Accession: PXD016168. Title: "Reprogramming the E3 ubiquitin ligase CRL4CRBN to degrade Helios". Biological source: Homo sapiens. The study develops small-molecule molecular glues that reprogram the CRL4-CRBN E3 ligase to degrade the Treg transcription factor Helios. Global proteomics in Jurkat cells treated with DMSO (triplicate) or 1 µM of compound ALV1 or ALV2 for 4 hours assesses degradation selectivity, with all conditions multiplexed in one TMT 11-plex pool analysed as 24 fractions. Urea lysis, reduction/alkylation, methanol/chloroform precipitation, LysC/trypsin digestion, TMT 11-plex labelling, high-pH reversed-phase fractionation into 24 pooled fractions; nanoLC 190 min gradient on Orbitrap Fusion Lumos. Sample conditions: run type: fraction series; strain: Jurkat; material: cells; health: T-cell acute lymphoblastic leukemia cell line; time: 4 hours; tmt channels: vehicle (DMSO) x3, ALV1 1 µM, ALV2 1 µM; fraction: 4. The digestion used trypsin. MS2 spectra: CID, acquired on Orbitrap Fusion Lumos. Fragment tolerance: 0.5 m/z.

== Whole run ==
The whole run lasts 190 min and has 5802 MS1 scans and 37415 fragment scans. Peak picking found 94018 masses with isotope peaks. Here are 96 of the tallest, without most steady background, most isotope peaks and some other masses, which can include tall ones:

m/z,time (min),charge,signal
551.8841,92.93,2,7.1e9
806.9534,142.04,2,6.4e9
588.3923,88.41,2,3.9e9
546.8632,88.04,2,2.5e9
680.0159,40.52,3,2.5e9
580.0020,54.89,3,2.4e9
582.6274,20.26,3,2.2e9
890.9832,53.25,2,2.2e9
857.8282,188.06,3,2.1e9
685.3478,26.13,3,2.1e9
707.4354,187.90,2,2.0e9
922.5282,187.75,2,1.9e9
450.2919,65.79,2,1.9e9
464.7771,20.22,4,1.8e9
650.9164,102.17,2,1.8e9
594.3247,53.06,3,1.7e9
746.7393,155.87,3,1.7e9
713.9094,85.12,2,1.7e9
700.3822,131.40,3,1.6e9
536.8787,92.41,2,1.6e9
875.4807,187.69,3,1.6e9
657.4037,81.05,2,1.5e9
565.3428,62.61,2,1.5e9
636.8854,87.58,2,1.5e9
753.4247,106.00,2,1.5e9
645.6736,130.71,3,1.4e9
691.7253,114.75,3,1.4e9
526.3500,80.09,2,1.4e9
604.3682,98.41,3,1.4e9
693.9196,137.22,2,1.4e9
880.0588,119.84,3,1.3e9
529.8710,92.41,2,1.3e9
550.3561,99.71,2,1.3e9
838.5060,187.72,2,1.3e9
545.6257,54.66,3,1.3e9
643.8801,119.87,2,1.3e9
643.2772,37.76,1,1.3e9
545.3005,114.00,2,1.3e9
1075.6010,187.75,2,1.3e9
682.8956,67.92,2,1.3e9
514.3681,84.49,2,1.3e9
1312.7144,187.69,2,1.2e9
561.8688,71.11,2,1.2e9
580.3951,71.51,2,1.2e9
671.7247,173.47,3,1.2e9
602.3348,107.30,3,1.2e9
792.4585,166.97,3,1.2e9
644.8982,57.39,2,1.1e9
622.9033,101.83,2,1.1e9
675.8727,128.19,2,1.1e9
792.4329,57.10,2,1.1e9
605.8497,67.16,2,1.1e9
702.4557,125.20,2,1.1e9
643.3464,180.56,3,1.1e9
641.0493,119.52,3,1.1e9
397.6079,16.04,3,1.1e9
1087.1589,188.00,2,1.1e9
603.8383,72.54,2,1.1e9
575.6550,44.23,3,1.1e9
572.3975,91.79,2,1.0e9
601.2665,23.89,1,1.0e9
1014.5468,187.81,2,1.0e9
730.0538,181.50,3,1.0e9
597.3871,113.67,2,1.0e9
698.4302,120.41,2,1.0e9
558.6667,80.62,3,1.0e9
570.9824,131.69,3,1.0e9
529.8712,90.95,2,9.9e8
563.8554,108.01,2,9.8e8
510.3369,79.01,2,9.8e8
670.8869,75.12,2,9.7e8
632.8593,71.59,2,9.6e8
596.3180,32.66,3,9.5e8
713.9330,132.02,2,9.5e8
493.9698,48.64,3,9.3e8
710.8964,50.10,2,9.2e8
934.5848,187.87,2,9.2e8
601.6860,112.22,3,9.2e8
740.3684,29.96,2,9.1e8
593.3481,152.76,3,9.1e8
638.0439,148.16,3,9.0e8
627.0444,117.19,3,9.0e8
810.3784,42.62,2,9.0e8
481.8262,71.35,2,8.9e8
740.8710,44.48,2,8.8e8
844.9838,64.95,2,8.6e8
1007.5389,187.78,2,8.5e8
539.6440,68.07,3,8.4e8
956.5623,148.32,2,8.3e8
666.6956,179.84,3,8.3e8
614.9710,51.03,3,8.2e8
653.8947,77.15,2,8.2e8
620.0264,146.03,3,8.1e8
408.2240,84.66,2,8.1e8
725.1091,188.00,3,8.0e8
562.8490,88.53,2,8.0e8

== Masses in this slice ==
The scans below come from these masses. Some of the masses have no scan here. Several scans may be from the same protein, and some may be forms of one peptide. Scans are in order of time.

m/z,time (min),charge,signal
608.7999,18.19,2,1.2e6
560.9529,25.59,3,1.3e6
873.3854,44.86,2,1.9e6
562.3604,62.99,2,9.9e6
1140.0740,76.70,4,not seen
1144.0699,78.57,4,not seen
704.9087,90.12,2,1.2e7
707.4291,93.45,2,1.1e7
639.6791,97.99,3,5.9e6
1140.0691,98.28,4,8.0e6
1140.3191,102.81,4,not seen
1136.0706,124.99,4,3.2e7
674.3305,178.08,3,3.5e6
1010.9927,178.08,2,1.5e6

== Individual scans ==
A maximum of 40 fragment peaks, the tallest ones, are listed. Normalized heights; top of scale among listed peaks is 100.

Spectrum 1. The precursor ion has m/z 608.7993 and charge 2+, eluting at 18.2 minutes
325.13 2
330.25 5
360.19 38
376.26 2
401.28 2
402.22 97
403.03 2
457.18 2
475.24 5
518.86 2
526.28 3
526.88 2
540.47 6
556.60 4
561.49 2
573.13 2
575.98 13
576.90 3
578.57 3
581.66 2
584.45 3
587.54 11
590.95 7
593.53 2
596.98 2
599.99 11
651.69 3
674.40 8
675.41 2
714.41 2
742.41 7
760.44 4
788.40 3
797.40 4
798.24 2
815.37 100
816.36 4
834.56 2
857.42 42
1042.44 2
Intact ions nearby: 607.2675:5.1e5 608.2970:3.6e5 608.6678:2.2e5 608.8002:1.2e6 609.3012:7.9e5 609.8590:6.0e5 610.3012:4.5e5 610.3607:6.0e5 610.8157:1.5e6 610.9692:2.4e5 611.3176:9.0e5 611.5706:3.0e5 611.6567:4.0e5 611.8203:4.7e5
Explained peaks: 360.19 [y3] | 475.24 [y4] | 815.37 [y7] | 402.22 [b2] | 742.41 [b5] | 857.42 [b6] | 1042.44 [b8] | 797.40 [y7-H2O] | 714.41 [a5] | 599.99 [precursor-H2O++] | 403.03 [b2 isotope] | 798.24 [y7-H2O isotope] | 816.36 [y7 isotope]
Possible sequences:
1. (+229.16)-GDPGWN(+0.98)GQR [good, 95%]
Protein: Calcium homeostasis endoplasmic reticulum protein (CHERP, Q8IWX8)

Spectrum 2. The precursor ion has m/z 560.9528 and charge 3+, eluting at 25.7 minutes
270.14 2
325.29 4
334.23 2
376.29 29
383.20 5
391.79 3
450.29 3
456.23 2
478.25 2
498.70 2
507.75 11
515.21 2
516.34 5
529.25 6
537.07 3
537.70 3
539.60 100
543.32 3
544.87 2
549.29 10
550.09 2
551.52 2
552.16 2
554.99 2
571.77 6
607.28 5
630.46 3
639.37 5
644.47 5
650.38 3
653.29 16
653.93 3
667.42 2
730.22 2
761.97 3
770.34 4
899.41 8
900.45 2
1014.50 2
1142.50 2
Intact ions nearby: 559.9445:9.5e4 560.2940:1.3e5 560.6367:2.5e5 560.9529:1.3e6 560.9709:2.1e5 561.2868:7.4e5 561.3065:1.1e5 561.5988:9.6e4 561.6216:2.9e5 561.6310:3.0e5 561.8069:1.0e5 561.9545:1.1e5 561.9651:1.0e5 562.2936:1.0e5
Explained peaks: 376.29 [y1] | 270.14 [y2++] | 667.42 [y3] | 334.23 [y3++] | 391.79 [y4++] | 537.70 [y6++] | 478.25 [b4] | 607.28 [b5] | 770.34 [b6] | 899.41 [b7] | 1014.50 [b8] | 507.75 [b8++] | 1142.50 [b9] | 571.77 [b9++] | 653.29 [b10++] | 644.47 [b10-H2O++] | 900.45 [b7 isotope]
Possible sequences:
1. INHLEYEDQYK(+229.16) [firm, 99%]
Protein: Double-strand-break repair protein rad21 homolog (RAD21, O60216)

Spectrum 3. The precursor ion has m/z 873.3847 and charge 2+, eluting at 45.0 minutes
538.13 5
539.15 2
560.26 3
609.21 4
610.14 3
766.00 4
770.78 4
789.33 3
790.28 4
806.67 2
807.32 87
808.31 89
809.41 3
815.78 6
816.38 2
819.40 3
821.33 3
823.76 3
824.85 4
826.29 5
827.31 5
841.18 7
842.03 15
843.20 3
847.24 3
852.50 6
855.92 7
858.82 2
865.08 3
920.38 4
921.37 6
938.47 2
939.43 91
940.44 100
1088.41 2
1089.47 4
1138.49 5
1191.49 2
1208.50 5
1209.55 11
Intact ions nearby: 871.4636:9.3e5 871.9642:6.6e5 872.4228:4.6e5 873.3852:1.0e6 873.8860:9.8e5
Explained peaks: 538.13 [y5] | 609.21 [y6] | 807.32 [y8] | 920.38 [y9] | 826.29 [b6] | 939.43 [b7] | 1208.50 [b10] | 789.33 [y8-H2O] | 790.28 [y8-NH3] | 560.26 [b4-H3PO4] | 808.31 [b6-H2O] | 921.37 [b7-H2O] | 938.47 [b8-H3PO4] | 539.15 [y5 isotope] | 809.41 [b6-H2O isotope]
Possible sequences:
1. (+229.16)-SSSS(+79.97)PALPTAGNC(+57.02)TS [tentative, 60%]
2. (+229.16)-SSS(+79.97)SPALPTAGNC(+57.02)TS [speculative, 15%]
3. (+229.16)-SS(+79.97)SSPALPTAGNC(+57.02)TS [speculative, 10%]
4. (+229.16)-S(+79.97)SSSPALPTAGNC(+57.02)TS [speculative, 5%]
Protein: Period circadian protein homolog 1 (PER1, O15534)

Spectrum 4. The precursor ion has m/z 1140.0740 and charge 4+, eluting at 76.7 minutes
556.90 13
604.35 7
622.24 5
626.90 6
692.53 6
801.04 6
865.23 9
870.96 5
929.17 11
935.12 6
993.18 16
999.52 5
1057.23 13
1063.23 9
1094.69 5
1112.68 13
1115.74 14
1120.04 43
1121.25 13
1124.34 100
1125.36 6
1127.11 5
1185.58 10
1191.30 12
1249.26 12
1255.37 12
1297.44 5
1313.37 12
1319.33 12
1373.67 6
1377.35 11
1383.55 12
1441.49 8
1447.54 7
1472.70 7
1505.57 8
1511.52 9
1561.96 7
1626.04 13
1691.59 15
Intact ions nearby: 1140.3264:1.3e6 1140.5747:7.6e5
Explained peaks: 604.35 [y3] | 1472.70 [b11] | 801.04 [b12++] | 865.23 [b13++] | 929.17 [b14++] | 993.18 [b15++] | 1057.23 [b16++] | 1185.58 [b18++] | 1249.26 [b19++] | 1313.37 [b20++] | 1377.35 [b21++] | 1441.49 [b22++] | 1505.57 [b23++] | 1561.96 [b24++] | 1626.04 [b25++] | 1691.59 [b26++] | 1373.67 [a10]
Possible sequences:
1. (+229.16)-TQHEEFVTSLAQQQQQQQQQQQQLQMPQM(+15.99)EAEVK(+229.16) [tentative, 60%]
2. (+229.16)-TQHEEFVTSLAQQQQQQQQQQQQLQM(+15.99)PQMEAEVK(+229.16) [tentative, 40%]
Protein: Calcium homeostasis endoplasmic reticulum protein (CHERP, Q8IWX8)

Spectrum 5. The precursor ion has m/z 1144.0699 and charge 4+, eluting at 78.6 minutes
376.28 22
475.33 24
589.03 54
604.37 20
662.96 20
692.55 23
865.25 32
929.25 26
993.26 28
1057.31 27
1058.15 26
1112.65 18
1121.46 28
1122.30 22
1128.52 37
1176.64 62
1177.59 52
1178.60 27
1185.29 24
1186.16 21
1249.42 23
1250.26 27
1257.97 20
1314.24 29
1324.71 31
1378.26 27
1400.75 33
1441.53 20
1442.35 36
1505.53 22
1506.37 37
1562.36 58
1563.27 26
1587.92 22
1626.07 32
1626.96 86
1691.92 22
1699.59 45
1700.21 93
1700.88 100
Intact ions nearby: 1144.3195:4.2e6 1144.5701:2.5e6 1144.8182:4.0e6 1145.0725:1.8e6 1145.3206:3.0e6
Explained peaks: 376.28 [y1] | 475.33 [y2] | 604.37 [y3] | 1176.64 [y8] | 589.03 [y8++] | 865.25 [b13++] | 929.25 [b14++] | 993.26 [b15++] | 1057.31 [b16++] | 1121.46 [b17++] | 1185.29 [b18++] | 1249.42 [b19++] | 1441.53 [b22++] | 1505.53 [b23++] | 1626.07 [b25++] | 1699.59 [b26++] | 692.55 [b10-H2O++] | 1700.88 [a13] | 1177.59 [y8 isotope]
Possible sequences:
1. (+229.16)-TQHEEFVTSLAQQQQQQQQQQQQLQM(+15.99)PQM(+15.99)EAEVK(+229.16) [good, 90%]
Protein: Calcium homeostasis endoplasmic reticulum protein (CHERP, Q8IWX8)

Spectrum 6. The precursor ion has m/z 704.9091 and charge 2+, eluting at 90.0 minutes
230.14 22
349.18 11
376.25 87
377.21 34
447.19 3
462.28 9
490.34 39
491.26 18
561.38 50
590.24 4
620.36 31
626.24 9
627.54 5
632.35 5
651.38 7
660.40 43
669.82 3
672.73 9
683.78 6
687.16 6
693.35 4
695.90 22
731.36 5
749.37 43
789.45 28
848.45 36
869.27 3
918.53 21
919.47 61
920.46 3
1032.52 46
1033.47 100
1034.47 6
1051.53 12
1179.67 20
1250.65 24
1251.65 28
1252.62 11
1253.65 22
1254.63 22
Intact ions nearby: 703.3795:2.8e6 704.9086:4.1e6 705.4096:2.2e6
Explained peaks: 376.25 [y1] | 491.26 [y2] | 620.36 [y3] | 749.37 [y4] | 848.45 [y5] | 919.47 [y6] | 1032.52 [y7] | 490.34 [b2] | 561.38 [b3] | 660.40 [b4] | 789.45 [b5] | 918.53 [b6] | 1033.47 [b7] | 731.36 [y4-H2O] | 349.18 [a1] | 462.28 [a2] | 632.35 [a4] | 695.90 [precursor-H2O++] | 920.46 [y6 isotope] | 1034.47 [b7 isotope]
Possible sequences:
1. (+229.16)-FLAVEEDK(+229.16) [firm, 99%]
Protein: Calcium homeostasis endoplasmic reticulum protein (CHERP, Q8IWX8)

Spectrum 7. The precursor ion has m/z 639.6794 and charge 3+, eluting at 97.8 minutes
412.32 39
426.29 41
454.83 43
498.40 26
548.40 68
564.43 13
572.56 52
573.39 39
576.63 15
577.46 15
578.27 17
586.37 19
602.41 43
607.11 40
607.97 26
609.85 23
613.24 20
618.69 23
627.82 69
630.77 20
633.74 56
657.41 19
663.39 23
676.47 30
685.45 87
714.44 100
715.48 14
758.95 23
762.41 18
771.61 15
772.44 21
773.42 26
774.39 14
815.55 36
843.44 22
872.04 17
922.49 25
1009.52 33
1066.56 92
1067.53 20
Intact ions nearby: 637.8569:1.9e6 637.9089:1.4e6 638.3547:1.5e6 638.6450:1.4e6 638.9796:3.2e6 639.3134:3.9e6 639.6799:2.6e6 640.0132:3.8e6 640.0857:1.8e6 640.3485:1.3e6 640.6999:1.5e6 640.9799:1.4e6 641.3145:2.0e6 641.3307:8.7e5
Explained peaks: 548.40 [y4] | 663.39 [y5] | 762.41 [y6] | 922.49 [y7] | 1009.52 [y8] | 1066.56 [y9] | 602.41 [y10++] | 630.77 [y11++] | 586.37 [b4] | 657.41 [b5] | 714.44 [b6] | 426.29 [b7++] | 454.83 [b8++] | 498.40 [b9++] | 578.27 [b10++] | 627.82 [b11++] | 685.45 [b12++] | 758.95 [b13++] | 815.55 [b14++] | 872.04 [b15++] | 676.47 [b12-H2O++] | 633.74 [precursor-H2O+++] | 715.48 [b6 isotope] | 1067.53 [y9 isotope]
Possible sequences:
1. (+229.16)-IAATAGHGSC(+57.02)VDFLIR [firm, 99%]
Protein: Ankyrin repeat and SOCS box protein 1 (ASB1, Q9Y576)

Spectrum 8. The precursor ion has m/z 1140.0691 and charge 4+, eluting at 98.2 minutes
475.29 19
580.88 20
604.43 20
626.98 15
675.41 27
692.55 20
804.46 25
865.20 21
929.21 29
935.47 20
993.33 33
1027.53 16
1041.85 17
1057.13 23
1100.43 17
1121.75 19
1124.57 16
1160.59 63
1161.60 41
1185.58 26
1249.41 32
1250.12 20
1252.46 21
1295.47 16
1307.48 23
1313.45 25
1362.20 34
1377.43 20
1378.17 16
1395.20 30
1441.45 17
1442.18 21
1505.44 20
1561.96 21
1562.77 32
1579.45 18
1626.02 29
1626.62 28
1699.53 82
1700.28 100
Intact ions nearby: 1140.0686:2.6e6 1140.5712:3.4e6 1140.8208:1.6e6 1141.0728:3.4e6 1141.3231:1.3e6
Relative to scan 5, this peptide measures about 16.00 Da lighter. The peaks in common include that scan's b18++, b19++, b22++, b23++, b25++, b26++, y2 and y3. Shifted by that mass, divided by the ion's charge: scan 5's y8 to 1160.59, y8++ to 580.88.
Explained peaks: 475.29 [y2] | 604.43 [y3] | 675.41 [y4] | 804.46 [y5] | 935.47 [y6] | 1160.59 [y8] | 580.88 [y8++] | 1100.43 [b7] | 865.20 [b13++] | 929.21 [b14++] | 993.33 [b15++] | 1057.13 [b16++] | 1185.58 [b18++] | 1249.41 [b19++] | 1313.45 [b20++] | 1377.43 [b21++] | 1441.45 [b22++] | 1505.44 [b23++] | 1561.96 [b24++] | 1626.02 [b25++] | 1699.53 [b26++] | 1161.60 [y8 isotope]
Possible sequences:
1. (+229.16)-TQHEEFVTSLAQQQQQQQQQQQQLQM(+15.99)PQMEAEVK(+229.16) [firm, 99%]
Protein: Calcium homeostasis endoplasmic reticulum protein (CHERP, Q8IWX8)

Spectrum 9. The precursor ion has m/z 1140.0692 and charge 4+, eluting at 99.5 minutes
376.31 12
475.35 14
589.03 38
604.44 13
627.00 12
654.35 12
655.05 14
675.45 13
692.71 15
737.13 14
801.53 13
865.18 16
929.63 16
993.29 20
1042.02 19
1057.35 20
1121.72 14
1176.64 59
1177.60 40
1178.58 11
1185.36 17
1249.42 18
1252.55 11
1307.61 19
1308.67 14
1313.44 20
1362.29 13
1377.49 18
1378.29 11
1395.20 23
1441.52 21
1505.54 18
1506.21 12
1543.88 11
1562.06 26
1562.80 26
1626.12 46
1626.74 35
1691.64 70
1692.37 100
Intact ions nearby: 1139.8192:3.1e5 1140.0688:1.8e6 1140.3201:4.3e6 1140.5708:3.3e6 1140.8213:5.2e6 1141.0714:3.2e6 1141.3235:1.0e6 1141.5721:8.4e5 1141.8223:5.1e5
Same precursor as scan 8. A modification may sit on another residue here, which would move the fragments between the two sites. Recurring here: scan 8's b21++, b22++, b23++, b24++, b25++, y2, y3 and y4.
Explained peaks: 376.31 [y1] | 475.35 [y2] | 604.44 [y3] | 675.45 [y4] | 1176.64 [y8] | 589.03 [y8++] | 1307.61 [y9] | 654.35 [y9++] | 737.13 [b11++] | 865.18 [b13++] | 993.29 [b15++] | 1057.35 [b16++] | 1185.36 [b18++] | 1249.42 [b19++] | 1313.44 [b20++] | 1377.49 [b21++] | 1441.52 [b22++] | 1505.54 [b23++] | 1562.06 [b24++] | 1626.12 [b25++] | 1691.64 [b26++] | 1177.60 [y8 isotope] | 1308.67 [y9 isotope]
Possible sequences:
1. (+229.16)-TQHEEFVTSLAQQQQQQQQQQQQLQMPQM(+15.99)EAEVK(+229.16) [firm, 99%]
Protein: Calcium homeostasis endoplasmic reticulum protein (CHERP, Q8IWX8)

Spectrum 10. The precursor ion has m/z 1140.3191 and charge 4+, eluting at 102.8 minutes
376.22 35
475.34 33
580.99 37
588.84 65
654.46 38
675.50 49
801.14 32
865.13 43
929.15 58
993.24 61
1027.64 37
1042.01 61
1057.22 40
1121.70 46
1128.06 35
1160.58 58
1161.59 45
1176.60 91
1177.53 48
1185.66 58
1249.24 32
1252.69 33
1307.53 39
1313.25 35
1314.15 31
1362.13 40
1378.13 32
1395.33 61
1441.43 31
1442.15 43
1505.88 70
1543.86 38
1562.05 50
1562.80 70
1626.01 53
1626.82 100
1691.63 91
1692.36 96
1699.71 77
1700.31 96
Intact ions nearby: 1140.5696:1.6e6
Explained peaks: 376.22 [y1] | 475.34 [y2] | 675.50 [y4] | 1160.58 [y8] | 580.99 [y8++] | 1307.53 [y9] | 654.46 [y9++] | 801.14 [b12++] | 865.13 [b13++] | 929.15 [b14++] | 993.24 [b15++] | 1057.22 [b16++] | 1249.24 [b19++] | 1313.25 [b20++] | 1441.43 [b22++] | 1562.05 [b24++] | 1626.01 [b25++] | 1699.71 [b26++] | 1161.59 [y8 isotope]
Possible sequences:
1. (+229.16)-TQHEEFVTSLAQQQQQQQQQQQQLQM(+15.99)PQMEAEVK(+229.16) as its M+1 isotope [tentative, 55%]
2. (+229.16)-TQHEEFVTSLAQQ(+0.98)QQQQQQQQQQLQMPQM(+15.99)EAEVK(+229.16) [speculative, 5%]
Protein: Calcium homeostasis endoplasmic reticulum protein (CHERP, Q8IWX8), if the peptide is right

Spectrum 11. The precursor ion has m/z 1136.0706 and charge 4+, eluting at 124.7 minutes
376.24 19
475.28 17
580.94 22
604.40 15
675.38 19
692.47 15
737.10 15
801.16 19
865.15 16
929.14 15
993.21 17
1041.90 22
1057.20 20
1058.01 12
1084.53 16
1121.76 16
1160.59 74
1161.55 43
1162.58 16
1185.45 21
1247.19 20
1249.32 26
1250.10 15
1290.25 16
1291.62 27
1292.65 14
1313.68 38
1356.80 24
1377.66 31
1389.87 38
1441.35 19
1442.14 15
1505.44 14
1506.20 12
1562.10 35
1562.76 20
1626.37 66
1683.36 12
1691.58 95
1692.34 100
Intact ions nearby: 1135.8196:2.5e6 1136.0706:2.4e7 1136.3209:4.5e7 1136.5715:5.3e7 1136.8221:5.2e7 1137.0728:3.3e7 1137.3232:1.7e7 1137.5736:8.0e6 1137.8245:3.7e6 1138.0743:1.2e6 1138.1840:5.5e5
Relative to scan 8, this peptide measures about 15.99 Da lighter. Recurring here: that scan's b22++, b23++, b24++, y2, y3, y4, y8 and y8++. Moved by the same mass, divided by the ion's charge: that scan's b26++ to 1691.58.
Explained peaks: 376.24 [y1] | 475.28 [y2] | 604.40 [y3] | 675.38 [y4] | 1160.59 [y8] | 580.94 [y8++] | 1291.62 [y9] | 737.10 [b11++] | 801.16 [b12++] | 865.15 [b13++] | 929.14 [b14++] | 993.21 [b15++] | 1057.20 [b16++] | 1185.45 [b18++] | 1249.32 [b19++] | 1377.66 [b21++] | 1441.35 [b22++] | 1505.44 [b23++] | 1562.10 [b24++] | 1691.58 [b26++] | 1161.55 [y8 isotope] | 1292.65 [y9 isotope]
Possible sequences:
1. (+229.16)-TQHEEFVTSLAQQQQQQQQQQQQLQMPQMEAEVK(+229.16) [firm, 99%]
Protein: Calcium homeostasis endoplasmic reticulum protein (CHERP, Q8IWX8)

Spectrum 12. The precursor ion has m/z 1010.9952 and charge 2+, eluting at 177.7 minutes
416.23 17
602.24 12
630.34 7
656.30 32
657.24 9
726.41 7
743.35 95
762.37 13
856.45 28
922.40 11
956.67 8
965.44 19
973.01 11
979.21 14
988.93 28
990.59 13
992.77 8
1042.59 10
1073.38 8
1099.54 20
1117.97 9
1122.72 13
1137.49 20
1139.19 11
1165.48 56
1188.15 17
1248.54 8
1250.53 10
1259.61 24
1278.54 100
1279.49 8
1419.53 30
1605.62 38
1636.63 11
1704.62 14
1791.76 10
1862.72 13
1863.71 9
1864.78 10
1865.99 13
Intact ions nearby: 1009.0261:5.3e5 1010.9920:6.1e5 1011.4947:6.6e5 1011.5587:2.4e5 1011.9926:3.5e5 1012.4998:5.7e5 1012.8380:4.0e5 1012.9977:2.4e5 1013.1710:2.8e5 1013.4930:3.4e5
Explained peaks: 743.35 [y6] | 856.45 [y7] | 1042.59 [y8] | 1099.54 [y9] | 1259.61 [y10] | 630.34 [y10++] | 1419.53 [y11] | 1605.62 [y12] | 1704.62 [y13] | 416.23 [b2] | 602.24 [b3] | 762.37 [b4] | 922.40 [b5] | 979.21 [b6] | 1165.48 [b7] | 1278.54 [b8] | 1636.63 [b11] | 726.41 [y6-NH3] | 1137.49 [a7] | 1250.53 [a8] | 1279.49 [b8 isotope]
Possible sequences:
1. (+229.16)-SVWC(+57.02)C(+57.02)GWLPC(+57.02)TPLR [firm, 99%]
Protein: Ankyrin repeat and SOCS box protein 1 (ASB1, Q9Y576)

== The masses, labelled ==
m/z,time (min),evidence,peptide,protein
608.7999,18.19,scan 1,(+229.16)-GDPGWN(+0.98)GQR,CHERP
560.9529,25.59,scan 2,INHLEYEDQYK(+229.16),RAD21
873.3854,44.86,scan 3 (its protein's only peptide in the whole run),(+229.16)-SSSS(+79.97)PALPTAGNC(+57.02)TS (site uncertain),PER1 (rests on one peptide)
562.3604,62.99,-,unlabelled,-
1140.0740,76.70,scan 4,(+229.16)-TQHEEFVTSLAQQQQQQQQQQQQLQMPQM(+15.99)EAEVK(+229.16) (site uncertain),CHERP
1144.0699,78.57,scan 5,(+229.16)-TQHEEFVTSLAQQQQQQQQQQQQLQM(+15.99)PQM(+15.99)EAEVK(+229.16),CHERP
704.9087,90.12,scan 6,(+229.16)-FLAVEEDK(+229.16),CHERP
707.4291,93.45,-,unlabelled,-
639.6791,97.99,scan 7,(+229.16)-IAATAGHGSC(+57.02)VDFLIR,ASB1
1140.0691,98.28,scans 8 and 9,(+229.16)-TQHEEFVTSLAQQQQQQQQQQQQLQM(+15.99)PQMEAEVK(+229.16),CHERP
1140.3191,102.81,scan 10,(+229.16)-TQHEEFVTSLAQQQQQQQQQQQQLQM(+15.99)PQMEAEVK(+229.16) as its M+1 isotope (uncertain),"CHERP, if the peptide is right"
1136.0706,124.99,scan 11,(+229.16)-TQHEEFVTSLAQQQQQQQQQQQQLQMPQMEAEVK(+229.16),CHERP
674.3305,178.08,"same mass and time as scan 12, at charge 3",(+229.16)-SVWC(+57.02)C(+57.02)GWLPC(+57.02)TPLR,ASB1
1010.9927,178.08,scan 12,(+229.16)-SVWC(+57.02)C(+57.02)GWLPC(+57.02)TPLR,ASB1

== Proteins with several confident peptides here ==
- Scans 1, 4, 5, 6, 8, 9 and 11: 3 peptides of Calcium homeostasis endoplasmic reticulum protein (CHERP, Q8IWX8). These scans cover residues 249-256, 319-352 and 468-476 of its 916 residues. Scan 10 may belong here too.
- Scans 7 and 12: 2 peptides of Ankyrin repeat and SOCS box protein 1 (ASB1, Q9Y576). These scans cover residues 70-99 of its 335 residues.